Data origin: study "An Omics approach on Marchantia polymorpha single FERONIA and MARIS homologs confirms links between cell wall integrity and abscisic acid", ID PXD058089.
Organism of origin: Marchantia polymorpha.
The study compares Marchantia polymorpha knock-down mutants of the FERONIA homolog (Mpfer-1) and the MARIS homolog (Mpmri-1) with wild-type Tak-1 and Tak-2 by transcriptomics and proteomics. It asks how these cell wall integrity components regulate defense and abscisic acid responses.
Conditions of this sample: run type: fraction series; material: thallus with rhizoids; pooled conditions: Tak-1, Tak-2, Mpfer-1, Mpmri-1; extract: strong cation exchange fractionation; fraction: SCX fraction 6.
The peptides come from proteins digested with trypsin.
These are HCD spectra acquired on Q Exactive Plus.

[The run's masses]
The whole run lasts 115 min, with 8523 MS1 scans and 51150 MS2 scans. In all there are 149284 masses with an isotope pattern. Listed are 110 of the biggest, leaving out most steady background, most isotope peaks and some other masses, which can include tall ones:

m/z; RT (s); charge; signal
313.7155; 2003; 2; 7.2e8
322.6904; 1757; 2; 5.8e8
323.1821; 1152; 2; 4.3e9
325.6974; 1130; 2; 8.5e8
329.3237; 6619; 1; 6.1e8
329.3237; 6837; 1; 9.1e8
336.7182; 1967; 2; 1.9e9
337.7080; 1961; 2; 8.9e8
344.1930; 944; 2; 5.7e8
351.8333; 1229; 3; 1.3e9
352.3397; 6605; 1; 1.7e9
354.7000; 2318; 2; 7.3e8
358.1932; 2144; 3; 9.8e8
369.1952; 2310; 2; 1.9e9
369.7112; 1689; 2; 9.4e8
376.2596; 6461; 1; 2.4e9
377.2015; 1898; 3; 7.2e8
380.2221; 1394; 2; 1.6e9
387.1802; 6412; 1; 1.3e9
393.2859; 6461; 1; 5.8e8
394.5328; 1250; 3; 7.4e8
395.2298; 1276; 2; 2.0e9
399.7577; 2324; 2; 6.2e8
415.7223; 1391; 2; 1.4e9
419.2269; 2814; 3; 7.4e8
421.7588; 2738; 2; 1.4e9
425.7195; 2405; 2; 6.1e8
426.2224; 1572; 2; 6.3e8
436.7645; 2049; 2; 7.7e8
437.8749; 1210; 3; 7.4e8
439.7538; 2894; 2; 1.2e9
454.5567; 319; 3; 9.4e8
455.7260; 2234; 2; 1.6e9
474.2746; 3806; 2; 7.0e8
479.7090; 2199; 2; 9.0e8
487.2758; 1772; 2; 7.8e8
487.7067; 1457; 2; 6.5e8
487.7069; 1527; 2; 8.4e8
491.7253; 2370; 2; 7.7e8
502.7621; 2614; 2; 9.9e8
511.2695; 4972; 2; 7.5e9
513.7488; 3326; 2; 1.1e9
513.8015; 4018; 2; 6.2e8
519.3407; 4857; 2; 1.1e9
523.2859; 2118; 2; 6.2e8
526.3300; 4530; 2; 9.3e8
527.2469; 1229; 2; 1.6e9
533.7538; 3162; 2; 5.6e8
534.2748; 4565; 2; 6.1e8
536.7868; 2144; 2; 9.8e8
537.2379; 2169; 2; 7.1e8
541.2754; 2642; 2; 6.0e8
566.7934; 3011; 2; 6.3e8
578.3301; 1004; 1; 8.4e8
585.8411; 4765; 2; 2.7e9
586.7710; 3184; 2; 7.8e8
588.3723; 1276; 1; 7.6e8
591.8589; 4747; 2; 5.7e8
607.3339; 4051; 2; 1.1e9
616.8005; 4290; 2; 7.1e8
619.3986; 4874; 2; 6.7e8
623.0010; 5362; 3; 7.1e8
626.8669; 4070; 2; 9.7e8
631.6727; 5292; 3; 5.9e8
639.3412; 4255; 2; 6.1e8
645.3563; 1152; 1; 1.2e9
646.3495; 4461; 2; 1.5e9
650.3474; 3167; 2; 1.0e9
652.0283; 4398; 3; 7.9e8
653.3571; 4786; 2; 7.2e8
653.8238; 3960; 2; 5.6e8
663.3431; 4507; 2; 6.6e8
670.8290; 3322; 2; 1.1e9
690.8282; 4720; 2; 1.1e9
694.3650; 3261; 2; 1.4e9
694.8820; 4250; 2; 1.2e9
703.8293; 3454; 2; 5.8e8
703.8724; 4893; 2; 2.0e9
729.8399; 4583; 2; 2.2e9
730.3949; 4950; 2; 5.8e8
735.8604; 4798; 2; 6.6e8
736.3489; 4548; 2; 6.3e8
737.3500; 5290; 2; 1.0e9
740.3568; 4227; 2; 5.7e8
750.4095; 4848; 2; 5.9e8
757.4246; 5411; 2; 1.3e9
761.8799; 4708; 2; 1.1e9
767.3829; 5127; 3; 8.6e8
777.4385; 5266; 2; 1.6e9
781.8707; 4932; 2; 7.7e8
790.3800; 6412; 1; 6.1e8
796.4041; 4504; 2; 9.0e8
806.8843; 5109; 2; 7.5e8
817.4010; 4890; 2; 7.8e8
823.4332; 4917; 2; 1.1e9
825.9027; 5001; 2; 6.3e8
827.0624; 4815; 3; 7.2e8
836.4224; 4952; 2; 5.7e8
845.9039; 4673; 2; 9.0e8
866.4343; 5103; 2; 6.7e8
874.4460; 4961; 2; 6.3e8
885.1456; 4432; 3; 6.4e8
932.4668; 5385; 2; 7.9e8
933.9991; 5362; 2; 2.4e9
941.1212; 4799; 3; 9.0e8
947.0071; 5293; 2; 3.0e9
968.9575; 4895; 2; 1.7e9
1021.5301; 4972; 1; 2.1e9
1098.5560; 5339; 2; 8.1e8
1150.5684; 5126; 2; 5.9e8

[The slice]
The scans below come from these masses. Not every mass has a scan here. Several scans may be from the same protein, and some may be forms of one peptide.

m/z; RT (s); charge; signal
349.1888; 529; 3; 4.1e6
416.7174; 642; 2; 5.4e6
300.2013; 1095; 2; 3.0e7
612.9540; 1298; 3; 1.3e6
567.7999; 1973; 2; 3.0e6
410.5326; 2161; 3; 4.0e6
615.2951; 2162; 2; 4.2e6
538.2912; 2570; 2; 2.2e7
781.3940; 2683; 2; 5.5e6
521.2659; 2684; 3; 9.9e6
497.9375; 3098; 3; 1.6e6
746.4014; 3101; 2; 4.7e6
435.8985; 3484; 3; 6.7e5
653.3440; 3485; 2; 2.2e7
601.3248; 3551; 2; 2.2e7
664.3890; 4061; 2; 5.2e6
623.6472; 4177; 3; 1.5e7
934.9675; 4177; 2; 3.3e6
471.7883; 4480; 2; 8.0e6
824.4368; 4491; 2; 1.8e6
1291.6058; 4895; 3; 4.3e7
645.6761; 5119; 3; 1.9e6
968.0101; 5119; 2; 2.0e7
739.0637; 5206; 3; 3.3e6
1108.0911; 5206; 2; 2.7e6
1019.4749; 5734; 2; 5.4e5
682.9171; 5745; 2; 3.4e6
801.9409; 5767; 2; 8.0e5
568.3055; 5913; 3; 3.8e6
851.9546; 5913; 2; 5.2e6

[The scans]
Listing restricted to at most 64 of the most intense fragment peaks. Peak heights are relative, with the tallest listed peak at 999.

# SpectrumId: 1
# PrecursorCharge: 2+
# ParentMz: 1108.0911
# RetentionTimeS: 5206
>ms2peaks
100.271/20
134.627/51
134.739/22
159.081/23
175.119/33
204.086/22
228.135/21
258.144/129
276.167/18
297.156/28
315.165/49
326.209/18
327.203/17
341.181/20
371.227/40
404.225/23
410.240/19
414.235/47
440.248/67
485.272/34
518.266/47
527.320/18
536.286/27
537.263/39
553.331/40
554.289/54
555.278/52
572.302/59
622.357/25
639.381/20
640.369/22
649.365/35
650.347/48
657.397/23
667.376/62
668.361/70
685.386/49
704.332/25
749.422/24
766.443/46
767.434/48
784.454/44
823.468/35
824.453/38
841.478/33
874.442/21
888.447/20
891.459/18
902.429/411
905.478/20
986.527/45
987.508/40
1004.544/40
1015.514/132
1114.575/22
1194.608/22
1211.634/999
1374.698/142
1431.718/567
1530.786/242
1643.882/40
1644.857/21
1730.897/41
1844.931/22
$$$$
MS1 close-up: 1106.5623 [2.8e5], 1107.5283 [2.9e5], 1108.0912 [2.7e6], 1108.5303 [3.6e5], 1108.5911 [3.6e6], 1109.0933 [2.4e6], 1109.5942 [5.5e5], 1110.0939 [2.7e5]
Peptide: SAVLNSLVGYPVLPTGENGATR
Estimated confidence: 99%
Alternative assignments: none found
From: dynamin GTPase (AXG93_1838s1110, A0A176WGT2)
Peaks accounted for:
| m/z | ion |
|---|---|
| 175.12 | y1 |
| 228.14 | LN internal |
| 258.14 | b3 |
| 276.17 | y2 |
| 297.16 | LNS-H2O internal |
| 315.17 | LNS internal |
| 327.20 | VLN internal |
| 371.23 | b4 |
| 404.23 | y4 |
| 414.24 | VLNS internal |
| 485.27 | b5 |
| 518.27 | y5 |
| 554.29 | b6-H2O |
| 555.28 | b6-NH3 |
| 572.30 | b6 |
| 667.38 | b7-H2O |
| 668.36 | b7-NH3 |
| 685.39 | b7 |
| 704.33 | y7 |
| 766.44 | b8-H2O |
| 767.43 | b8-NH3 |
| 784.45 | b8 |
| 823.47 | b9-H2O |
| 824.45 | b9-NH3 |
| 841.48 | b9 |
| 902.43 | y9 |
| 986.53 | b10-H2O |
| 987.51 | b10-NH3 |
| 1004.54 | b10 |
| 1015.51 | y10 |
| 1114.58 | y11 |
| 1194.61 | y12-NH3 |
| 1211.63 | y12 |
| 1374.70 | y13 |
| 1431.72 | y14 |
| 1530.79 | y15 |
| 1643.88 | y16 |
| 1730.90 | y17 |
| 1844.93 | y18 |

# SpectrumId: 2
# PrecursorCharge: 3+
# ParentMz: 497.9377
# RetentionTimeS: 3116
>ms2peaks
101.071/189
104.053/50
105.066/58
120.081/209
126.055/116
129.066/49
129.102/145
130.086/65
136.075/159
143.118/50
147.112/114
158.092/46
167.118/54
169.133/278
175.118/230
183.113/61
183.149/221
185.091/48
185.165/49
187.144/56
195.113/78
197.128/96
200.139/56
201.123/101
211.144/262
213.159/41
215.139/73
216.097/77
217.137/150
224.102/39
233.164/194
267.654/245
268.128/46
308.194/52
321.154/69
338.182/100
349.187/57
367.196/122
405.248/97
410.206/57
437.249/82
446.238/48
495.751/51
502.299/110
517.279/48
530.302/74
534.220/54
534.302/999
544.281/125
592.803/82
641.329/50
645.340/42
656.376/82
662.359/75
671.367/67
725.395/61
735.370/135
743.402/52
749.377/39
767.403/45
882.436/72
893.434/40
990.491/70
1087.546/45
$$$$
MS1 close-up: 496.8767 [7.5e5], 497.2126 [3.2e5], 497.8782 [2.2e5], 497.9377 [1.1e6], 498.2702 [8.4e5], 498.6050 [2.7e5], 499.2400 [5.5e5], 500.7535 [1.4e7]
Peptide: LPPPPPGSSQPVYR
Estimated confidence: 99%
Alternative assignments: none found
From: dynamin GTPase (AXG93_1838s1110, A0A176WGT2)
Peaks accounted for:
| m/z | ion |
|---|---|
| 101.07 | imm Q |
| 136.08 | imm Y |
| 158.09 | y1-NH3 |
| 167.12 | PP-CO internal |
| 169.13 | PV-CO internal |
| 175.12 | y1 |
| 183.15 | a2 |
| 195.11 | PP internal |
| 197.13 | PV internal |
| 211.14 | b2 |
| 216.10 | SQ internal |
| 267.65 | y4²⁺ |
| 308.19 | b3 |
| 321.15 | y2-NH3 |
| 338.18 | y2 |
| 349.19 | PPPG internal |
| 405.25 | b4 |
| 410.21 | y7-NH3²⁺ |
| 437.25 | y3 |
| 446.24 | PPPPG internal |
| 495.75 | y9²⁺ |
| 502.30 | b5 |
| 517.28 | y4-NH3 |
| 534.30 | y4 |
| 544.28 | y10²⁺ |
| 592.80 | y11²⁺ |
| 641.33 | y12²⁺ |
| 645.34 | y5-NH3 |
| 656.38 | b7 |
| 662.36 | y5 |
| 725.40 | b8-H2O |
| 743.40 | b8 |
| 749.38 | y6 |
| 893.43 | y8 |
| 990.49 | y9 |
| 1087.55 | y10 |

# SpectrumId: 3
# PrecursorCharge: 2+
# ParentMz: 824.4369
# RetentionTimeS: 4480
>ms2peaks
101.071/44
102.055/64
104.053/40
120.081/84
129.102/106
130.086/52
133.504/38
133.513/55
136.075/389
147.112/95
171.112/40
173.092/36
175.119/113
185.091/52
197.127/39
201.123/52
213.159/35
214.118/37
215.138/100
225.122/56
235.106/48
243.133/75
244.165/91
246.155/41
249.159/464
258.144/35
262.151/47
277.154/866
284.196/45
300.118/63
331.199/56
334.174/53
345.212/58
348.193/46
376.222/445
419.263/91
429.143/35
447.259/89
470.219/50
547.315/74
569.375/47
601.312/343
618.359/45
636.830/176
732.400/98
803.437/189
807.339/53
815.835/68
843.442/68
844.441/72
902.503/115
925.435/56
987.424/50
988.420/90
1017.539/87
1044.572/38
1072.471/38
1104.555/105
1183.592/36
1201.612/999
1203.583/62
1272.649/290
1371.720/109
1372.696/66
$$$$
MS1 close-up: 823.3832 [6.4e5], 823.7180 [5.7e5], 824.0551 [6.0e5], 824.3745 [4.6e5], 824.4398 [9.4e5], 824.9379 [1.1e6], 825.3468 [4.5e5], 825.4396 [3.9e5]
Peptide: YLVAPSDVANASVVSR
Estimated confidence: 99%
Alternative assignments: none found
From: F-box domain-containing protein (AXG93_1390s1100, A0A176W7T9)
Peaks accounted for:
| m/z | ion |
|---|---|
| 136.08 | imm Y |
| 171.11 | VA internal |
| 175.12 | y1 |
| 185.09 | PS internal |
| 213.16 | LV internal |
| 249.16 | a2 |
| 258.14 | ASV internal |
| 262.15 | y2 |
| 277.15 | b2 |
| 284.20 | LVA internal |
| 300.12 | PSD internal |
| 376.22 | b3 |
| 419.26 | a4 |
| 447.26 | b4 |
| 547.32 | y5 |
| 601.31 | y12²⁺ |
| 618.36 | y6 |
| 636.83 | y13²⁺ |
| 732.40 | y7 |
| 803.44 | y8 |
| 902.50 | y9 |
| 1017.54 | y10 |
| 1104.56 | y11 |
| 1201.61 | y12 |
| 1272.65 | y13 |
| 1371.72 | y14 |

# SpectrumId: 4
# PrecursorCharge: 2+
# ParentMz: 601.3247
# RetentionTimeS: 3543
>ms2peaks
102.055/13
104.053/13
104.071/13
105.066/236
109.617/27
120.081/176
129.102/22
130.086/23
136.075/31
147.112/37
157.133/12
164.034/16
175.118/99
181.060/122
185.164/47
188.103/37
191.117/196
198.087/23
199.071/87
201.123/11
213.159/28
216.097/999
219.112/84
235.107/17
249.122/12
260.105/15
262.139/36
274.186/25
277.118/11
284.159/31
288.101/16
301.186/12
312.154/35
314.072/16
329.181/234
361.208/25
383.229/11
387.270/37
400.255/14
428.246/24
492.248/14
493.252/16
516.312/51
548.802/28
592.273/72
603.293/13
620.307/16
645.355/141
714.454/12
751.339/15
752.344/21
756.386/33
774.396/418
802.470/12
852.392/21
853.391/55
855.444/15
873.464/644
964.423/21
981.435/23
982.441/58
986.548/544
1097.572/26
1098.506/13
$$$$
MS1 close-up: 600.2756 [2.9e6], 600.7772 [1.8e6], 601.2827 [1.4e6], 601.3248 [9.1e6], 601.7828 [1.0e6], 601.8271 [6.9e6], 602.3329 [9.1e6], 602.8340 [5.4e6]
Peptide: SQIVEEELVR
Estimated confidence: 99%
Alternative assignments: none found
From: dynamin GTPase (AXG93_1838s1110, A0A176WGT2)
Peaks accounted for:
| m/z | ion |
|---|---|
| 102.06 | imm E |
| 175.12 | y1 |
| 185.16 | IV-CO internal |
| 188.10 | a2 |
| 198.09 | b2-H2O |
| 199.07 | b2-NH3 |
| 213.16 | IV internal |
| 216.10 | b2 |
| 274.19 | y2 |
| 301.19 | a3 |
| 312.15 | b3-NH3 |
| 329.18 | b3 |
| 387.27 | y3 |
| 400.26 | a4 |
| 428.25 | b4 |
| 516.31 | y4 |
| 548.80 | y9-H2O²⁺ |
| 645.36 | y5 |
| 756.39 | y6-H2O |
| 774.40 | y6 |
| 873.46 | y7 |
| 986.55 | y8 |
| 1097.57 | y9-NH3 |

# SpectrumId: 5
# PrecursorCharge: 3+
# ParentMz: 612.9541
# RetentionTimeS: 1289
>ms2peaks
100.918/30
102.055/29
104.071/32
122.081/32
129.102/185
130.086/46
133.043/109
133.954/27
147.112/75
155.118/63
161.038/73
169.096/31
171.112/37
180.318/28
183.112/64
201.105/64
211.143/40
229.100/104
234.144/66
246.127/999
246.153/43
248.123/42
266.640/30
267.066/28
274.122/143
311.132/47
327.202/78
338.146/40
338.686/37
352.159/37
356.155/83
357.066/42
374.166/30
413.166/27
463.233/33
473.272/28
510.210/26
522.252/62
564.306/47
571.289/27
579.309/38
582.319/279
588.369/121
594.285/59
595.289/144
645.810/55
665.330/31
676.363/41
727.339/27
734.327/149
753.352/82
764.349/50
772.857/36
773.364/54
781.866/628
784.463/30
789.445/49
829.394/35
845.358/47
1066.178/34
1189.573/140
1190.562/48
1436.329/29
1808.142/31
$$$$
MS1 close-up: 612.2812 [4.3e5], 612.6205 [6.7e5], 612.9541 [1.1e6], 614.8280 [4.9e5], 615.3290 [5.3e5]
Peptide: C[Carbamidomethyl]IGGGTTPTKEPDNSSSK isolated at M+1
Estimated confidence: 90%
Alternative assignments: none found
From: dynamin GTPase (AXG93_1838s1110, A0A176WGT2)
Peaks accounted for:
| m/z | ion |
|---|---|
| 102.06 | imm E |
| 129.10 | y1-H2O |
| 130.09 | y1-NH3 |
| 133.04 | a1 |
| 147.11 | y1 |
| 171.11 | IG internal |
| 234.14 | y2 |
| 246.13 | a2 |
| 274.12 | b2 |
| 327.20 | PTK internal |
| 522.25 | y5 |
| 595.29 | y11²⁺ |
| 645.81 | y12²⁺ |
| 734.33 | y7 |
| 753.35 | y15²⁺ |
| 772.86 | y16-H2O²⁺ |
| 773.36 | y16-NH3²⁺ |
| 781.87 | y16²⁺ |
| 829.39 | y17-H2O²⁺ |
| 845.36 | b17²⁺ |
| 1189.57 | y11 |

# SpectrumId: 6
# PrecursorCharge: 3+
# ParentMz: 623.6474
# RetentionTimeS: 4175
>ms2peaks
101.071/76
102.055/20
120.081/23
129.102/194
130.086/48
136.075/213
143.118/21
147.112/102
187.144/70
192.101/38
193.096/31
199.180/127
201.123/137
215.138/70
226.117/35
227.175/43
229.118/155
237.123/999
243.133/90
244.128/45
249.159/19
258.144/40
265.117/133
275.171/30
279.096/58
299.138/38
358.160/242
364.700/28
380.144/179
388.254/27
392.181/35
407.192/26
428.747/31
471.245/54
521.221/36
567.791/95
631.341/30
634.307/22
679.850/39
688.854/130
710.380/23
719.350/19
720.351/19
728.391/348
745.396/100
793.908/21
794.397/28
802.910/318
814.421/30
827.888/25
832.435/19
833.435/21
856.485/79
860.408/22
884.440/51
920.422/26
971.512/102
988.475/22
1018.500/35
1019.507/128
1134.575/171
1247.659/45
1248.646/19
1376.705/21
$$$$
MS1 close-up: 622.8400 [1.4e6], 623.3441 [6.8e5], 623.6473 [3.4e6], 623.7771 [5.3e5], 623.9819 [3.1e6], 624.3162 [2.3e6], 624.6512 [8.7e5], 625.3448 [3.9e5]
Peptide: TYDLEIYDKPGGELQK
Estimated confidence: 99%
Alternative assignments: none found
From: Uncharacterized protein (AXG93_1278s1010, A0A176WS24)
Peaks accounted for:
| m/z | ion |
|---|---|
| 101.07 | imm Q |
| 102.06 | imm E |
| 129.10 | y1-H2O |
| 130.09 | y1-NH3 |
| 136.08 | imm Y |
| 147.11 | y1 |
| 201.12 | DL-CO internal |
| 215.14 | LE-CO internal |
| 229.12 | DL internal |
| 237.12 | a2 |
| 243.13 | LE internal |
| 244.13 | DK internal |
| 258.14 | y2-NH3 |
| 265.12 | b2 |
| 275.17 | y2 |
| 279.10 | YD internal |
| 358.16 | DLE internal |
| 364.70 | y7²⁺ |
| 380.14 | b3 |
| 388.25 | y3 |
| 392.18 | YDL internal |
| 407.19 | YDK internal |
| 428.75 | y8²⁺ |
| 471.25 | DLEI internal |
| 521.22 | YDLE internal |
| 567.79 | y10²⁺ |
| 631.34 | y6 |
| 679.85 | y12-H2O²⁺ |
| 688.85 | y12²⁺ |
| 710.38 | y7-H2O |
| 728.39 | y7 |
| 745.40 | y13²⁺ |
| 793.91 | y14-H2O²⁺ |
| 794.40 | y14-NH3²⁺ |
| 802.91 | y14²⁺ |
| 856.49 | y8 |
| 884.44 | y15²⁺ |
| 971.51 | y9 |
| 1134.58 | y10 |
| 1247.66 | y11 |
| 1376.71 | y12 |

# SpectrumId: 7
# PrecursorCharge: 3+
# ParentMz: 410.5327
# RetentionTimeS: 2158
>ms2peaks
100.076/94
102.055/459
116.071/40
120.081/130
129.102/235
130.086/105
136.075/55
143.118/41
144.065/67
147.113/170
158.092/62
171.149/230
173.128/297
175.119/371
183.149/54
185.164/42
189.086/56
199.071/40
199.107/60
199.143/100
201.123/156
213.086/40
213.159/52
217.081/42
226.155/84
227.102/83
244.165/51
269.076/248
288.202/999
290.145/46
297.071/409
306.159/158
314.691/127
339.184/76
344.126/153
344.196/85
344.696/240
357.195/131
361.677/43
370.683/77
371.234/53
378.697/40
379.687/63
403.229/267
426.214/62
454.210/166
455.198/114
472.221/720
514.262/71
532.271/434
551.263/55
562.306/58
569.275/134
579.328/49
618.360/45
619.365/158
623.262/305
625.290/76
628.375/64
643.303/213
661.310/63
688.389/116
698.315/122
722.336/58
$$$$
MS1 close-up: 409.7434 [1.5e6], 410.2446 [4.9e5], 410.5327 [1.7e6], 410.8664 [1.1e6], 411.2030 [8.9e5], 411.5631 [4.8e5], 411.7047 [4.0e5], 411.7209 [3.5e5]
Peptide: KPMDPEEDLR
Estimated confidence: 99%
Alternative assignments: none found
From: dynamin GTPase (AXG93_1838s1110, A0A176WGT2)
Peaks accounted for:
| m/z | ion |
|---|---|
| 102.06 | imm E |
| 158.09 | y1-NH3 |
| 175.12 | y1 |
| 199.11 | PE-CO internal |
| 213.09 | DP internal |
| 226.16 | b2 |
| 227.10 | PE internal |
| 288.20 | y2 |
| 339.18 | b3-H2O |
| 344.13 | PMD internal |
| 357.20 | b3 |
| 370.68 | y6-H2O²⁺ |
| 379.69 | y6²⁺ |
| 403.23 | y3 |
| 454.21 | b4-H2O |
| 455.20 | b4-NH3 |
| 472.22 | b4 |
| 514.26 | y4-H2O |
| 532.27 | y4 |
| 551.26 | b5-H2O |
| 569.28 | b5 |
| 643.30 | y5-H2O |
| 661.31 | y5 |
| 698.32 | b6 |

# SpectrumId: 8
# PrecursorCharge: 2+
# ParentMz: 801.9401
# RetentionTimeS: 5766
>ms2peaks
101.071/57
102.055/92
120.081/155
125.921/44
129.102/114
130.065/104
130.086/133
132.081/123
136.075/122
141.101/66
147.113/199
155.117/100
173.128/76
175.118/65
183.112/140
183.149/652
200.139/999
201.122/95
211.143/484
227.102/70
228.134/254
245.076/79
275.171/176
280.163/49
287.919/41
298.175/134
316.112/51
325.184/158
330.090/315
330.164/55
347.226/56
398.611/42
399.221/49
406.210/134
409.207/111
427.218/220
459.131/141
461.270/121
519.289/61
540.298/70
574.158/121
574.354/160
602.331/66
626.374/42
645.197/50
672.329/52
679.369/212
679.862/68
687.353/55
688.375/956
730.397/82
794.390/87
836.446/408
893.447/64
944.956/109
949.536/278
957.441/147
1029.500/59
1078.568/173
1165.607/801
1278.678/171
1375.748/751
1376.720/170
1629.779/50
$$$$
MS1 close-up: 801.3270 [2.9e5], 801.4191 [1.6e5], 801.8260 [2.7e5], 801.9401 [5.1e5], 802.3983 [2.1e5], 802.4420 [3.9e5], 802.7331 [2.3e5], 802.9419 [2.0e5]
Peptide: NLPLSELFDINSIK
Estimated confidence: 99%
Alternative assignments: none found
From: dynamin GTPase (AXG93_1838s1110, A0A176WGT2)
Peaks accounted for:
| m/z | ion |
|---|---|
| 102.06 | imm E |
| 120.08 | imm F |
| 129.10 | y1-H2O |
| 130.09 | y1-NH3 |
| 147.11 | y1 |
| 173.13 | LS-CO internal |
| 183.11 | LS-H2O internal |
| 183.15 | LP-CO internal |
| 200.14 | a2 |
| 201.12 | LS internal |
| 211.14 | LP internal |
| 228.13 | b2 |
| 280.16 | PLS-H2O internal |
| 298.18 | PLS internal |
| 325.18 | b3 |
| 330.16 | LSE internal |
| 347.23 | y3 |
| 427.22 | PLSE internal |
| 461.27 | y4 |
| 540.30 | PLSEL internal |
| 574.35 | y5 |
| 679.37 | y12-H2O²⁺ |
| 679.86 | y12-NH3²⁺ |
| 688.38 | y12²⁺ |
| 836.45 | y7 |
| 949.54 | y8 |
| 1078.57 | y9 |
| 1165.61 | y10 |
| 1278.68 | y11 |
| 1375.75 | y12 |

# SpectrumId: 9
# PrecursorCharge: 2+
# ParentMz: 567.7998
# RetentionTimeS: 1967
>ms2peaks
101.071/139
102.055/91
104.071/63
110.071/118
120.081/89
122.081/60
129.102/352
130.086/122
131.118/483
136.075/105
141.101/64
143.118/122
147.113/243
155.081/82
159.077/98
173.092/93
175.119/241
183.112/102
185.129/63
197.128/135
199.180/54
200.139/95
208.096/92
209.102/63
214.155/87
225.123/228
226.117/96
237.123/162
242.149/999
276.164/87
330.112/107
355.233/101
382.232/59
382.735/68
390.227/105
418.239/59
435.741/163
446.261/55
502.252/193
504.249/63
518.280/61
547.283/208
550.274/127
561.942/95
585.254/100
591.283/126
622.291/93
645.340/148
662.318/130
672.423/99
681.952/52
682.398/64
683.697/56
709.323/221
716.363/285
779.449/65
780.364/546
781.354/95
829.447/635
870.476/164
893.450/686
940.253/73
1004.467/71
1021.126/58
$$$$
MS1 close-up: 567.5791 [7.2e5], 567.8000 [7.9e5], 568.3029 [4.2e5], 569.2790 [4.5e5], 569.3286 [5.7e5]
Peptide: LQLASM[Oxidation]QATR
Estimated confidence: 99%
Alternative assignments: none found
From: Squalene synthase (Mp_4g01910, A0AAF6B5C3)
Peaks accounted for:
| m/z | ion |
|---|---|
| 101.07 | imm Q |
| 175.12 | y1 |
| 214.16 | a2 |
| 225.12 | b2-NH3 |
| 242.15 | b2 |
| 276.16 | y2 |
| 355.23 | b3 |
| 502.25 | y9-H2O²⁺ |
| 622.29 | y5 |
| 709.32 | y6 |
| 716.36 | y7-CH4SO |
| 780.36 | y7 |
| 829.45 | y8-CH4SO |
| 893.45 | y8 |

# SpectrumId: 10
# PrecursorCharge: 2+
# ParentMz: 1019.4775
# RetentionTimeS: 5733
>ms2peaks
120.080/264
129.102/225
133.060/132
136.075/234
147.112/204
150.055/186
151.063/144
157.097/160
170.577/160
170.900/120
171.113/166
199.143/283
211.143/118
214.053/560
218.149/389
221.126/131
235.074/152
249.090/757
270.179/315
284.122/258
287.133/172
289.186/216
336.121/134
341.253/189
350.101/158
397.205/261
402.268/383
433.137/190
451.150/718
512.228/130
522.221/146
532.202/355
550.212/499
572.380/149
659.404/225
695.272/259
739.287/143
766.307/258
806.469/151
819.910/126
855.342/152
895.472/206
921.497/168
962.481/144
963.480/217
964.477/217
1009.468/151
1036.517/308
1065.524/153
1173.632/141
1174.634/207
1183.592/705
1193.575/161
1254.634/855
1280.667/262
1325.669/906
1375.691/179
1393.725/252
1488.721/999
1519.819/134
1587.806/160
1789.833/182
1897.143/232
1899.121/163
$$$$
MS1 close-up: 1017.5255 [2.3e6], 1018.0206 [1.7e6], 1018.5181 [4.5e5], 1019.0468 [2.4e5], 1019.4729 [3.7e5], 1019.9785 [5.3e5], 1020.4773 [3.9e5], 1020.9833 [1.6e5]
Peptide: TM[Oxidation]SDVYAAFDDFSGILAAK
Estimated confidence: 99%
Alternative assignments: none found
From: Squalene synthase (Mp_4g01910, A0AAF6B5C3)
Peaks accounted for:
| m/z | ion |
|---|---|
| 120.08 | imm F |
| 129.10 | y1-H2O |
| 136.08 | imm Y |
| 147.11 | y1 |
| 171.11 | GI internal |
| 218.15 | y2 |
| 235.07 | M[Oxidation]S internal |
| 249.09 | b2 |
| 289.19 | y3 |
| 336.12 | b3 |
| 350.10 | M[Oxidation]SD internal |
| 402.27 | y4 |
| 433.14 | b4-H2O |
| 451.15 | b4 |
| 522.22 | a5 |
| 532.20 | b5-H2O |
| 550.21 | b5 |
| 572.38 | y6 |
| 659.40 | y7 |
| 695.27 | b6-H2O |
| 766.31 | b7-H2O |
| 806.47 | y8 |
| 855.34 | b8 |
| 921.50 | y9 |
| 1036.52 | y10 |
| 1183.59 | y11 |
| 1254.63 | y12 |
| 1325.67 | y13 |
| 1488.72 | y14 |
| 1587.81 | y15 |
| 1789.83 | y17 |

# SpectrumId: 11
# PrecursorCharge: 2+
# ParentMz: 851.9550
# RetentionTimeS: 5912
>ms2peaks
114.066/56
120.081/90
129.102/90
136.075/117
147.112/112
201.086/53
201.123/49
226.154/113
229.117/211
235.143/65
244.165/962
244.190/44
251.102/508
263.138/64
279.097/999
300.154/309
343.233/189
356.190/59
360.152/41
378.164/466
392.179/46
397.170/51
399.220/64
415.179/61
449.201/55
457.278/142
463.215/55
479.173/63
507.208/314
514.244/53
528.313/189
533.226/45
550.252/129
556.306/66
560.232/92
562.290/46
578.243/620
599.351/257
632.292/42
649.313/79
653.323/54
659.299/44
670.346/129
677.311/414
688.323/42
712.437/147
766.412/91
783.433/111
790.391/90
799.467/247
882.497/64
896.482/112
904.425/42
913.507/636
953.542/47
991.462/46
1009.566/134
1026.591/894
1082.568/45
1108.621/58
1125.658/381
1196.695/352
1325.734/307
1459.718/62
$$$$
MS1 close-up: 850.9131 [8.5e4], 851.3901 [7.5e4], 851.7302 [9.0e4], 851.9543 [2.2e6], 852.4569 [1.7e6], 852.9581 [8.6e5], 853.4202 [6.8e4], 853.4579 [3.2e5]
Peptide: DYVEAVLNSLAANVPK
Estimated confidence: 99%
Alternative assignments: none found
From: dynamin GTPase (AXG93_1838s1110, A0A176WGT2)
Peaks accounted for:
| m/z | ion |
|---|---|
| 129.10 | y1-H2O |
| 136.08 | imm Y |
| 147.11 | y1 |
| 201.09 | EA internal |
| 201.12 | SL internal |
| 226.15 | y2-H2O |
| 229.12 | VE internal |
| 235.14 | YV-CO internal |
| 244.17 | y2 |
| 251.10 | a2 |
| 263.14 | YV internal |
| 279.10 | b2 |
| 300.15 | VEA internal |
| 343.23 | y3 |
| 356.19 | AANV internal |
| 360.15 | b3-H2O |
| 378.16 | b3 |
| 392.18 | YVE internal |
| 399.22 | VEAV internal |
| 457.28 | y4 |
| 463.22 | YVEA internal |
| 507.21 | b4 |
| 528.31 | y5 |
| 550.25 | a5 |
| 560.23 | b5-H2O |
| 578.24 | b5 |
| 599.35 | y6 |
| 649.31 | a6 |
| 659.30 | b6-H2O |
| 677.31 | b6 |
| 712.44 | y7 |
| 790.39 | b7 |
| 799.47 | y8 |
| 896.48 | y9-NH3 |
| 913.51 | y9 |
| 991.46 | b9 |
| 1009.57 | y10-NH3 |
| 1026.59 | y10 |
| 1108.62 | y11-NH3 |
| 1125.66 | y11 |
| 1196.70 | y12 |
| 1325.73 | y13 |

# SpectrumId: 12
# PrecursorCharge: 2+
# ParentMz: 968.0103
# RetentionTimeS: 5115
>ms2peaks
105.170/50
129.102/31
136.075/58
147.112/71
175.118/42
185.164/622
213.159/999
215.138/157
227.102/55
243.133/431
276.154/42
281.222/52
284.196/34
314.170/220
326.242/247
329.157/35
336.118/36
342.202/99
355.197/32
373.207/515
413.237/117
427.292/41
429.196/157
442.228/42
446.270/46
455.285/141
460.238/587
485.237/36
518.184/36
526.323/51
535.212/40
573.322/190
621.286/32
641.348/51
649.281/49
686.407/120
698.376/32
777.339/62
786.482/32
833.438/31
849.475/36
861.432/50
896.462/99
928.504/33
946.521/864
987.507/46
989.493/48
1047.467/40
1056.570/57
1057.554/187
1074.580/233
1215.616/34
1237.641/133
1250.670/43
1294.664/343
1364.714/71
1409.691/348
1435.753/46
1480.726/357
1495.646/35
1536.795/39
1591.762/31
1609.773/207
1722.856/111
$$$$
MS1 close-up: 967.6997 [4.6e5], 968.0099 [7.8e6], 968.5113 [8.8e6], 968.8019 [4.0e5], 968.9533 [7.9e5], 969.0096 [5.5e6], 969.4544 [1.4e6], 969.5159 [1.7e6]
Peptide: LVLEADGYQPYLLSPEK
Estimated confidence: 99%
Alternative assignments: none found
From: dynamin GTPase (AXG93_1838s1110, A0A176WGT2)
Peaks accounted for:
| m/z | ion |
|---|---|
| 129.10 | y1-H2O |
| 136.08 | imm Y |
| 147.11 | y1 |
| 185.16 | a2 |
| 213.16 | b2 |
| 215.14 | LE-CO internal |
| 227.10 | PE internal |
| 243.13 | LE internal |
| 276.15 | y2 |
| 314.17 | LEA internal |
| 326.24 | b3 |
| 336.12 | DGY internal |
| 342.20 | VLE internal |
| 355.20 | y3-H2O |
| 373.21 | y3 |
| 413.24 | VLEA internal |
| 427.29 | a4 |
| 429.20 | LEAD internal |
| 442.23 | y4-H2O |
| 455.29 | b4 |
| 460.24 | y4 |
| 526.32 | b5 |
| 573.32 | y5 |
| 641.35 | b6 |
| 686.41 | y6 |
| 698.38 | b7 |
| 833.44 | a8 |
| 849.48 | y7 |
| 861.43 | b8 |
| 928.50 | y8-H2O |
| 946.52 | y8 |
| 989.49 | b9 |
| 1056.57 | y9-H2O |
| 1057.55 | y9-NH3 |
| 1074.58 | y9 |
| 1237.64 | y10 |
| 1294.66 | y11 |
| 1409.69 | y12 |
| 1480.73 | y13 |
| 1591.76 | y14-H2O |
| 1609.77 | y14 |
| 1722.86 | y15 |

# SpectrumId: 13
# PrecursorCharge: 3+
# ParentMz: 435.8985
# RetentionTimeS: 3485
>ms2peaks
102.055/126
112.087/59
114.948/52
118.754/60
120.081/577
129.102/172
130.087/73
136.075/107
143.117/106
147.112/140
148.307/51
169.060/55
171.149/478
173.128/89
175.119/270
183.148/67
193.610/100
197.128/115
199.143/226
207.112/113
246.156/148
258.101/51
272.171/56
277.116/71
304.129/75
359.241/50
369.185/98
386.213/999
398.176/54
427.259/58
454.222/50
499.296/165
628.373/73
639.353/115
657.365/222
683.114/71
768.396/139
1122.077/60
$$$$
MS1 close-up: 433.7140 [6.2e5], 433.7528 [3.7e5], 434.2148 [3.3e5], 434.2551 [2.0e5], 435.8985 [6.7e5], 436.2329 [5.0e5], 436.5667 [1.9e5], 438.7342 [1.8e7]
Peptide: VVSSFEGTLPNR
Estimated confidence: 90%
Alternative assignments: none found
From: dynamin GTPase (AXG93_1838s1110, A0A176WGT2)
Peaks accounted for:
| m/z | ion |
|---|---|
| 102.06 | imm E |
| 112.09 | imm R-NH3 |
| 120.08 | imm F |
| 171.15 | a2 |
| 175.12 | y1 |
| 193.61 | y3²⁺ |
| 199.14 | b2 |
| 277.12 | FE internal |
| 369.19 | y3-NH3 |
| 386.21 | y3 |
| 499.30 | y4 |
| 639.35 | y6-H2O |
| 657.37 | y6 |
| 768.40 | y7-H2O |

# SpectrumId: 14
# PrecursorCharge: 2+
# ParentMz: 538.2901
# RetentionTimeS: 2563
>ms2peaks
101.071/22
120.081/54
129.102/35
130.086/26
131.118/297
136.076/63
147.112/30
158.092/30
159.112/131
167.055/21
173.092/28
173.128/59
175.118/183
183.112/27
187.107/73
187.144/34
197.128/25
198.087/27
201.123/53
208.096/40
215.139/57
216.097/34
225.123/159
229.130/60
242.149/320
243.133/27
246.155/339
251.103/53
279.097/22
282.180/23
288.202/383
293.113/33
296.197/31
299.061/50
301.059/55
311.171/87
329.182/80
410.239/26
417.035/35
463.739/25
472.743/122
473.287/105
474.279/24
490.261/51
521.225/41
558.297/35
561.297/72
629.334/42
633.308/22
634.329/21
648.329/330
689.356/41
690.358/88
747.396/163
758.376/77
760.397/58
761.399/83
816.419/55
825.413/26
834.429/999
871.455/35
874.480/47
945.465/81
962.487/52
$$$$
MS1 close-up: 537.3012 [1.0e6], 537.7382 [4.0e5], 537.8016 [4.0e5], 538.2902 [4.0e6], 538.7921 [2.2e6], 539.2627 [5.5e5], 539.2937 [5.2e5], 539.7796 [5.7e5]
Peptide: IQSVSASDLR
Estimated confidence: 99%
Alternative assignments: none found
From: dynamin GTPase (AXG93_1838s1110, A0A176WGT2)
Peaks accounted for:
| m/z | ion |
|---|---|
| 101.07 | imm Q |
| 158.09 | y1-NH3 |
| 159.11 | SV-CO internal |
| 175.12 | y1 |
| 187.11 | SV internal |
| 198.09 | QS-H2O internal |
| 216.10 | QS internal |
| 225.12 | b2-NH3 |
| 242.15 | b2 |
| 288.20 | y2 |
| 311.17 | b3-H2O |
| 329.18 | b3 |
| 410.24 | b4-H2O |
| 472.74 | y9-H2O²⁺ |
| 490.26 | y4 |
| 561.30 | y5 |
| 648.33 | y6 |
| 747.40 | y7 |
| 816.42 | y8-H2O |
| 834.43 | y8 |
| 945.47 | y9-NH3 |
| 962.49 | y9 |

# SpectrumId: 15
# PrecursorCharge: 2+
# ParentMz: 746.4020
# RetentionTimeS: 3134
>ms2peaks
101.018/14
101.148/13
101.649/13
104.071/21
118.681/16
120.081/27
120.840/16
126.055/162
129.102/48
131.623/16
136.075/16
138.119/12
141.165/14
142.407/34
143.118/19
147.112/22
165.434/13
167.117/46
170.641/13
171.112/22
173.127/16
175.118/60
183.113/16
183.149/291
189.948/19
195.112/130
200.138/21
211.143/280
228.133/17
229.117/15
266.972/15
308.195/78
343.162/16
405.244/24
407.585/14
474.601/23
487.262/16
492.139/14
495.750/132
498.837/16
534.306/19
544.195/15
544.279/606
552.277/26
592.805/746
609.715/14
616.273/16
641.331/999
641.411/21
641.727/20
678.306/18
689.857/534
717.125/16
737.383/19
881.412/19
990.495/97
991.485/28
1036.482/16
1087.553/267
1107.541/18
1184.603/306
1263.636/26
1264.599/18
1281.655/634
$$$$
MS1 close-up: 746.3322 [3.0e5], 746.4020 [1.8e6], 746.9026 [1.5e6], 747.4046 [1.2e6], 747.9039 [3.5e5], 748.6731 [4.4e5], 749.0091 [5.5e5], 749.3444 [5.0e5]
Same neutral mass as scan 2, at another charge and at about the same time. Shared peaks include scan 2's y1, y4, y9, y9²⁺, y10, y10²⁺, y11²⁺ and y12²⁺.
Peptide: LPPPPPGSSQPVYR
Estimated confidence: 99%
Alternative assignments: none found
From: dynamin GTPase (AXG93_1838s1110, A0A176WGT2)
Peaks accounted for:
| m/z | ion |
|---|---|
| 136.08 | imm Y |
| 167.12 | PP-CO internal |
| 175.12 | y1 |
| 183.15 | a2 |
| 195.11 | PP internal |
| 211.14 | b2 |
| 308.20 | b3 |
| 405.24 | b4 |
| 495.75 | y9²⁺ |
| 534.31 | y4 |
| 544.28 | y10²⁺ |
| 592.81 | y11²⁺ |
| 641.33 | y12²⁺ |
| 689.86 | y13²⁺ |
| 990.50 | y9 |
| 1087.55 | y10 |
| 1184.60 | y11 |
| 1263.64 | y12-H2O |
| 1281.66 | y12 |

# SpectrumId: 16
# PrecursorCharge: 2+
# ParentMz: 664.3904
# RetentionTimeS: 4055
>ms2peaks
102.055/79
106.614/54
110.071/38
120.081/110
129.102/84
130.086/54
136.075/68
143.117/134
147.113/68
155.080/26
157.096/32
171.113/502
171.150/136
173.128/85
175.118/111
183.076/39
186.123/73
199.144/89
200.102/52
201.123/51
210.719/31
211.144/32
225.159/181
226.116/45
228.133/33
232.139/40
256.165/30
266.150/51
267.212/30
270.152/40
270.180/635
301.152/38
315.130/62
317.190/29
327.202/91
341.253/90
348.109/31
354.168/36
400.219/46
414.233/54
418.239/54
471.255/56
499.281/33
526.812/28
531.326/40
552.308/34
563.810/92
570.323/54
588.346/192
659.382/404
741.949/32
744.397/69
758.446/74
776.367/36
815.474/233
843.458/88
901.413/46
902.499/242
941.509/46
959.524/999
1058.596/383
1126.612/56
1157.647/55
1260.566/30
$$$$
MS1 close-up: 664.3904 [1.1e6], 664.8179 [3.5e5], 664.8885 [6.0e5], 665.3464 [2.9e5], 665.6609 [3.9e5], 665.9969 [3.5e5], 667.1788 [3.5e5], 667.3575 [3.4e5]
Peptide: VAVVGSGVAGLTAAR
Estimated confidence: 99%
Alternative assignments: none found
From: Amine oxidase domain-containing protein (Mp_7g04870, A0AAF6BW84)
Peaks accounted for:
| m/z | ion |
|---|---|
| 129.10 | VG-CO internal |
| 143.12 | a2 |
| 157.10 | VG internal |
| 171.11 | b2 |
| 171.15 | VV-CO internal |
| 175.12 | y1 |
| 199.14 | VV internal |
| 228.13 | GVA internal |
| 256.17 | VVG internal |
| 270.18 | b3 |
| 301.15 | VGSG internal |
| 317.19 | y3 |
| 327.20 | AVVG internal |
| 418.24 | y4 |
| 471.26 | y11-H2O²⁺ |
| 531.33 | y5 |
| 552.31 | b7-H2O |
| 570.32 | b7 |
| 588.35 | y6 |
| 659.38 | y7 |
| 758.45 | y8 |
| 815.47 | y9 |
| 902.50 | y10 |
| 941.51 | y11-H2O |
| 959.52 | y11 |
| 1058.60 | y12 |
| 1157.65 | y13 |

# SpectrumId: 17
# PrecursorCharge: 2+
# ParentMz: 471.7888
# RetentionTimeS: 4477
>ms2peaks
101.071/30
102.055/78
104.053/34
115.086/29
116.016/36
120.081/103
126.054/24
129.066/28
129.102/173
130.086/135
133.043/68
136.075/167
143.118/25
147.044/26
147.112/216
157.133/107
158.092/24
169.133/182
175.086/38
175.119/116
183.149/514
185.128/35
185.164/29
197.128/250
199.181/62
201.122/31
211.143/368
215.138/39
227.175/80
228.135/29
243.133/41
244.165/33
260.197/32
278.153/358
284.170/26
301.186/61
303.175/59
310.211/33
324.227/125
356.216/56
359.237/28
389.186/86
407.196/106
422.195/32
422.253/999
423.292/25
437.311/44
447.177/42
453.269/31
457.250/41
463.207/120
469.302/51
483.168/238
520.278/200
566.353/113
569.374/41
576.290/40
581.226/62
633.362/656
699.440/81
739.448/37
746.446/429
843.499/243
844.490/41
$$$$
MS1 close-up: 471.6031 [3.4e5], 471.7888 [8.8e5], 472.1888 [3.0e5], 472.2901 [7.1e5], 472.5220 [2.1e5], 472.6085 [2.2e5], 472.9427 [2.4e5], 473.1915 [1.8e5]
Peptide: VPIIIEMK
Estimated confidence: 99%
Alternative assignments: none found
From: dynamin GTPase (AXG93_1838s1110, A0A176WGT2)
Peaks accounted for:
| m/z | ion |
|---|---|
| 102.06 | imm E |
| 104.05 | imm M |
| 129.10 | y1-H2O |
| 130.09 | y1-NH3 |
| 147.11 | y1 |
| 169.13 | a2 |
| 183.15 | PI-CO internal |
| 197.13 | b2 |
| 199.18 | II-CO internal |
| 211.14 | PI internal |
| 215.14 | IE-CO internal |
| 227.18 | II internal |
| 243.13 | IE internal |
| 278.15 | y2 |
| 310.21 | b3 |
| 324.23 | PII internal |
| 356.22 | IIE internal |
| 389.19 | y3-H2O |
| 407.20 | y3 |
| 422.25 | y7²⁺ |
| 423.29 | b4 |
| 437.31 | PIII internal |
| 469.30 | IIIE internal |
| 520.28 | y4 |
| 566.35 | PIIIE internal |
| 633.36 | y5 |
| 746.45 | y6 |
| 843.50 | y7 |

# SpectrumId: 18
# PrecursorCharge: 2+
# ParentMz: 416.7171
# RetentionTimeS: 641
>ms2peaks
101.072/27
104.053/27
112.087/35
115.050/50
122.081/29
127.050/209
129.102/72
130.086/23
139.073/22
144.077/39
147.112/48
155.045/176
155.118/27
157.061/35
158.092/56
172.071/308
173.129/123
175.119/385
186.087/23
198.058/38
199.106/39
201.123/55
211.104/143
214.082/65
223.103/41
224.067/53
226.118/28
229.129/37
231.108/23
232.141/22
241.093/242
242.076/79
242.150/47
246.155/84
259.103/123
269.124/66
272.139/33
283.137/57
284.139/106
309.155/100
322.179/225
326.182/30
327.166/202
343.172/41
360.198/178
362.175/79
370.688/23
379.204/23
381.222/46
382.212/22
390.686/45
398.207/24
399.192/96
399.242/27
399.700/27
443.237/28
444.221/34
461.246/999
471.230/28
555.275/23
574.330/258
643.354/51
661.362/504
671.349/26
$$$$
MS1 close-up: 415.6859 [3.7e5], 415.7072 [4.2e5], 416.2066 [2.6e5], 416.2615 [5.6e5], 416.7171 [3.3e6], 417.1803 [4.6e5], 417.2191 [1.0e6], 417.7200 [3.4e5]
Peptide: GNSLTNAR
Estimated confidence: 99%
Alternative assignments: none found
From: Amine oxidase domain-containing protein (Mp_7g04870, A0AAF6BW84)
Peaks accounted for:
| m/z | ion |
|---|---|
| 112.09 | imm R-NH3 |
| 144.08 | a2 |
| 155.05 | b2-NH3 |
| 158.09 | y1-NH3 |
| 172.07 | b2 |
| 173.13 | SL-CO internal |
| 175.12 | y1 |
| 186.09 | NA internal |
| 201.12 | SL internal |
| 229.13 | y2-NH3 |
| 231.11 | a3 |
| 241.09 | b3-H2O |
| 242.08 | b3-NH3 |
| 246.16 | y2 |
| 259.10 | b3 |
| 322.18 | y6-H2O²⁺ |
| 343.17 | y3-NH3 |
| 360.20 | y3 |
| 379.20 | y7-H2O²⁺ |
| 443.24 | y4-H2O |
| 444.22 | y4-NH3 |
| 461.25 | y4 |
| 574.33 | y5 |
| 643.35 | y6-H2O |
| 661.36 | y6 |

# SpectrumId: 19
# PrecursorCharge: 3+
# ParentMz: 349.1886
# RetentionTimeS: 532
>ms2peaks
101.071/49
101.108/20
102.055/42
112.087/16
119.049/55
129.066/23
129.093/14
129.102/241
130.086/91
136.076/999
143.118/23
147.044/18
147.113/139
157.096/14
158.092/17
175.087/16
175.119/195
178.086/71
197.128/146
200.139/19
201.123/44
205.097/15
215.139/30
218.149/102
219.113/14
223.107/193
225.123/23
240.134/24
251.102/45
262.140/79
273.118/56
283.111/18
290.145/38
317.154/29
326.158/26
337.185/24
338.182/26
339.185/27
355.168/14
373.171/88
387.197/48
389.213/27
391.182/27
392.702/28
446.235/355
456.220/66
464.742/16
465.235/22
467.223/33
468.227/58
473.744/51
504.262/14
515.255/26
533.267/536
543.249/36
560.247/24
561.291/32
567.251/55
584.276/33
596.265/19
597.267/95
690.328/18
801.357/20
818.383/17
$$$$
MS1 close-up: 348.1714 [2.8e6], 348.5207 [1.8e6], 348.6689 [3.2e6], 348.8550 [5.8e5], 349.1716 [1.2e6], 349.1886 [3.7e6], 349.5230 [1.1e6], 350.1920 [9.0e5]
Peptide: VKQEGLEDK
Estimated confidence: 90%
Alternative assignments: none found
From: Amine oxidase domain-containing protein (Mp_7g04870, A0AAF6BW84)
Peaks accounted for:
| m/z | ion |
|---|---|
| 101.07 | imm Q |
| 101.11 | imm K |
| 102.06 | imm E |
| 129.10 | y1-H2O |
| 130.09 | y1-NH3 |
| 147.11 | y1 |
| 262.14 | y2 |
| 373.17 | y3-H2O |
| 391.18 | y3 |
| 464.74 | y8-H2O²⁺ |
| 465.24 | y8-NH3²⁺ |
| 473.74 | y8²⁺ |
| 504.26 | y4 |
| 561.29 | y5 |
| 690.33 | y6 |
| 801.36 | y7-NH3 |
| 818.38 | y7 |

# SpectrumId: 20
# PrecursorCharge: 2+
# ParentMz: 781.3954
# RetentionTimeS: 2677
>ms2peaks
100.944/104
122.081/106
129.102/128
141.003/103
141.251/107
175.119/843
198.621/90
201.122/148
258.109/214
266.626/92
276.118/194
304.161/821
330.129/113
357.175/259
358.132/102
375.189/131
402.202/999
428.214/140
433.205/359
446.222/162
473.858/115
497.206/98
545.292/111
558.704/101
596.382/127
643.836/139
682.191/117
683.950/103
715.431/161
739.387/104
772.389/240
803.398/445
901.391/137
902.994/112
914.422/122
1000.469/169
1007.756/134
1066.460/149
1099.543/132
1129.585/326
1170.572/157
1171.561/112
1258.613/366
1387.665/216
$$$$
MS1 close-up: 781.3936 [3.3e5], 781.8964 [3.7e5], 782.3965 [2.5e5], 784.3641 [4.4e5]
Peptide: SSTVAVVDVRDEER
Estimated confidence: 99%
Alternative assignments: none found
From: arsenate reductase (glutathione/glutaredoxin) (AXG93_2960s1430, A0A176W7K0)
Peaks accounted for:
| m/z | ion |
|---|---|
| 175.12 | y1 |
| 201.12 | TV internal |
| 258.11 | b3-H2O |
| 276.12 | b3 |
| 304.16 | y2 |
| 357.18 | b4-H2O |
| 375.19 | b4 |
| 428.21 | b5-H2O |
| 433.21 | y3 |
| 446.22 | b5 |
| 545.29 | b6 |
| 643.84 | y11²⁺ |
| 772.39 | prec-H2O²⁺ |
| 803.40 | y6 |
| 901.39 | y7-NH3 |
| 1000.47 | y8-NH3 |
| 1099.54 | y9-NH3 |
| 1129.59 | b11 |
| 1170.57 | y10-NH3 |
| 1258.61 | b12 |
| 1387.67 | b13 |

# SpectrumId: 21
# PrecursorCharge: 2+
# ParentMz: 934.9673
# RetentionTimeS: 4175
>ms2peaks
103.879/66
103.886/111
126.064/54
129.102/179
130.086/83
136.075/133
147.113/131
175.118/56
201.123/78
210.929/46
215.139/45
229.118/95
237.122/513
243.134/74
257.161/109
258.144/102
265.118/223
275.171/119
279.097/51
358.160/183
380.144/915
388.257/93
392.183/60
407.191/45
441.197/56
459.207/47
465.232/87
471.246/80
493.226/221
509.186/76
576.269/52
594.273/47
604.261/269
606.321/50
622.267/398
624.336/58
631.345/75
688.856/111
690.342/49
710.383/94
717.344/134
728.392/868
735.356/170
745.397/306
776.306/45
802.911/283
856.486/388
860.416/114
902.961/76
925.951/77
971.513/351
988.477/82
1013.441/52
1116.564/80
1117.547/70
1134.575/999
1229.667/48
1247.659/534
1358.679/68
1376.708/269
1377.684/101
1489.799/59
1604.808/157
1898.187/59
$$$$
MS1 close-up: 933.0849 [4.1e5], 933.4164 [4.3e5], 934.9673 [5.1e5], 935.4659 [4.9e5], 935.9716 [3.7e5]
Same neutral mass as scan 6, at another charge and at about the same time. The peaks in common include that scan's y8, y9, y10, y11, y12, y12²⁺, y13²⁺ and y14²⁺.
Peptide: TYDLEIYDKPGGELQK
Estimated confidence: 99%
Alternative assignments: none found
From: Uncharacterized protein (AXG93_1278s1010, A0A176WS24)
Peaks accounted for:
| m/z | ion |
|---|---|
| 129.10 | y1-H2O |
| 130.09 | y1-NH3 |
| 136.08 | imm Y |
| 147.11 | y1 |
| 201.12 | DL-CO internal |
| 215.14 | LE-CO internal |
| 229.12 | DL internal |
| 237.12 | a2 |
| 243.13 | LE internal |
| 257.16 | y2-H2O |
| 258.14 | y2-NH3 |
| 265.12 | b2 |
| 275.17 | y2 |
| 279.10 | YD internal |
| 358.16 | DLE internal |
| 380.14 | b3 |
| 388.26 | y3 |
| 392.18 | YDL internal |
| 407.19 | YDK internal |
| 465.23 | a4 |
| 471.25 | DLEI internal |
| 493.23 | b4 |
| 594.27 | a5 |
| 604.26 | b5-H2O |
| 622.27 | b5 |
| 624.34 | y11²⁺ |
| 631.35 | y6 |
| 688.86 | y12²⁺ |
| 710.38 | y7-H2O |
| 717.34 | b6-H2O |
| 728.39 | y7 |
| 735.36 | b6 |
| 745.40 | y13²⁺ |
| 802.91 | y14²⁺ |
| 856.49 | y8 |
| 925.95 | prec-H2O²⁺ |
| 971.51 | y9 |
| 1013.44 | b8 |
| 1116.56 | y10-H2O |
| 1117.55 | y10-NH3 |
| 1134.58 | y10 |
| 1247.66 | y11 |
| 1358.68 | y12-H2O |
| 1376.71 | y12 |
| 1489.80 | y13 |
| 1604.81 | y14 |

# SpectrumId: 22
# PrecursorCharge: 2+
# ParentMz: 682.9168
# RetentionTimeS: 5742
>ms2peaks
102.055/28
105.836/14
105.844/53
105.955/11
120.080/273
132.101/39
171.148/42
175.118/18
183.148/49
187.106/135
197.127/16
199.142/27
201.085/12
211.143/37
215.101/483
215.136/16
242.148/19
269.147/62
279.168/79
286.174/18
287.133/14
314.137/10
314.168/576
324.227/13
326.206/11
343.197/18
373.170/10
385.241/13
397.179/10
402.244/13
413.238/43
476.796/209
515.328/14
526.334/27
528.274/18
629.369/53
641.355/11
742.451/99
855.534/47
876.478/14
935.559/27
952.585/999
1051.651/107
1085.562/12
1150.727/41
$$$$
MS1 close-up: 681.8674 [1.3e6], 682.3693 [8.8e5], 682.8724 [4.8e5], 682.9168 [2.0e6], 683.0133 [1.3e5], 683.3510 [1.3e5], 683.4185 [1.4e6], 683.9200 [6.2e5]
Peptide: DVVVPLLNLNLR
Estimated confidence: 99%
Alternative assignments: none found
From: Lipid-binding serum glycoprotein C-terminal domain-containing protein (AXG93_2035s1560, A0A176VR42)
Peaks accounted for:
| m/z | ion |
|---|---|
| 171.15 | VV-CO internal |
| 175.12 | y1 |
| 183.15 | PL-CO internal |
| 187.11 | a2 |
| 197.13 | VP internal |
| 199.14 | VV internal |
| 211.14 | PL internal |
| 215.10 | b2 |
| 286.17 | a3 |
| 314.17 | b3 |
| 324.23 | PLL internal |
| 385.24 | a4 |
| 402.24 | y3 |
| 413.24 | b4 |
| 476.80 | y8²⁺ |
| 515.33 | y4 |
| 526.33 | y9²⁺ |
| 629.37 | y5 |
| 742.45 | y6 |
| 855.53 | y7 |
| 935.56 | y8-NH3 |
| 952.59 | y8 |
| 1051.65 | y9 |
| 1150.73 | y10 |

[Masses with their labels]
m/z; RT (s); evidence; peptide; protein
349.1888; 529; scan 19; VKQEGLEDK; Amine oxidase domain-containing protein (A0AAF6BW84)
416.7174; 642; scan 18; GNSLTNAR; Amine oxidase domain-containing protein (A0AAF6BW84)
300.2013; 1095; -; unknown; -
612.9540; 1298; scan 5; C[Carbamidomethyl]IGGGTTPTKEPDNSSSK isolated at M+1; dynamin GTPase (A0A176WGT2)
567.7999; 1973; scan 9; LQLASM[Oxidation]QATR; Squalene synthase (A0AAF6B5C3)
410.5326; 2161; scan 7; KPMDPEEDLR; dynamin GTPase (A0A176WGT2)
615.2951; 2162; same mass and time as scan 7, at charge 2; KPMDPEEDLR; dynamin GTPase (A0A176WGT2)
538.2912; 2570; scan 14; IQSVSASDLR; dynamin GTPase (A0A176WGT2)
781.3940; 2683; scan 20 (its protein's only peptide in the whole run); SSTVAVVDVRDEER; arsenate reductase (glutathione/glutaredoxin) (A0A176W7K0) (rests on one peptide)
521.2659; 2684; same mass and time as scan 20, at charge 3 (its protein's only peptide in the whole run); SSTVAVVDVRDEER; arsenate reductase (glutathione/glutaredoxin) (A0A176W7K0) (rests on one peptide)
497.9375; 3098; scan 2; LPPPPPGSSQPVYR; dynamin GTPase (A0A176WGT2)
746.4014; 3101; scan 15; LPPPPPGSSQPVYR; dynamin GTPase (A0A176WGT2)
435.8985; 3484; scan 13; VVSSFEGTLPNR; dynamin GTPase (A0A176WGT2)
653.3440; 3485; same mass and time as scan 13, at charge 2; VVSSFEGTLPNR; dynamin GTPase (A0A176WGT2)
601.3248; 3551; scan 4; SQIVEEELVR; dynamin GTPase (A0A176WGT2)
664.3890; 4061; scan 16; VAVVGSGVAGLTAAR; Amine oxidase domain-containing protein (A0AAF6BW84)
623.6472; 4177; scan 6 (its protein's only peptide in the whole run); TYDLEIYDKPGGELQK; Uncharacterized protein (A0A176WS24) (rests on one peptide)
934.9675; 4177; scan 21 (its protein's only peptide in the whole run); TYDLEIYDKPGGELQK; Uncharacterized protein (A0A176WS24) (rests on one peptide)
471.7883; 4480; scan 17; VPIIIEMK; dynamin GTPase (A0A176WGT2)
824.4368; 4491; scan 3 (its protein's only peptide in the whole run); YLVAPSDVANASVVSR; F-box domain-containing protein (A0A176W7T9) (rests on one peptide)
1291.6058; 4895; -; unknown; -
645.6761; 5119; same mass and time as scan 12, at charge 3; LVLEADGYQPYLLSPEK; dynamin GTPase (A0A176WGT2)
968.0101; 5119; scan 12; LVLEADGYQPYLLSPEK; dynamin GTPase (A0A176WGT2)
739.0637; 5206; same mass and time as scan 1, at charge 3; SAVLNSLVGYPVLPTGENGATR; dynamin GTPase (A0A176WGT2)
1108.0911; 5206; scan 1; SAVLNSLVGYPVLPTGENGATR; dynamin GTPase (A0A176WGT2)
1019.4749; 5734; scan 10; TM[Oxidation]SDVYAAFDDFSGILAAK; Squalene synthase (A0AAF6B5C3)
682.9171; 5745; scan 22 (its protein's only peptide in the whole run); DVVVPLLNLNLR; Lipid-binding serum glycoprotein C-terminal domain-containing protein (A0A176VR42) (rests on one peptide)
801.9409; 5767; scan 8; NLPLSELFDINSIK; dynamin GTPase (A0A176WGT2)
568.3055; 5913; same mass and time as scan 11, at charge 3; DYVEAVLNSLAANVPK; dynamin GTPase (A0A176WGT2)
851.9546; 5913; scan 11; DYVEAVLNSLAANVPK; dynamin GTPase (A0A176WGT2)

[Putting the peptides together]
- Scans 1, 2, 4, 5, 7, 8, 11, 12, 13, 14, 15 and 17: 11 peptides of dynamin GTPase (AXG93_1838s1110, A0A176WGT2). These scans cover residues 49-78, 97-106, 315-324, 365-376, 379-392, 394-410, 707-724, 758-767, 775-790 and 941-954 of its 955 residues.
- Scans 9 and 10: 2 peptides of Squalene synthase (Mp_4g01910, A0AAF6B5C3). These scans cover residues 20-29 and 327-345 of its 409 residues.
- Scans 16, 18 and 19: 3 peptides of Amine oxidase domain-containing protein (Mp_7g04870, A0AAF6BW84). These scans cover residues 11-25, 575-582 and 680-688 of its 889 residues.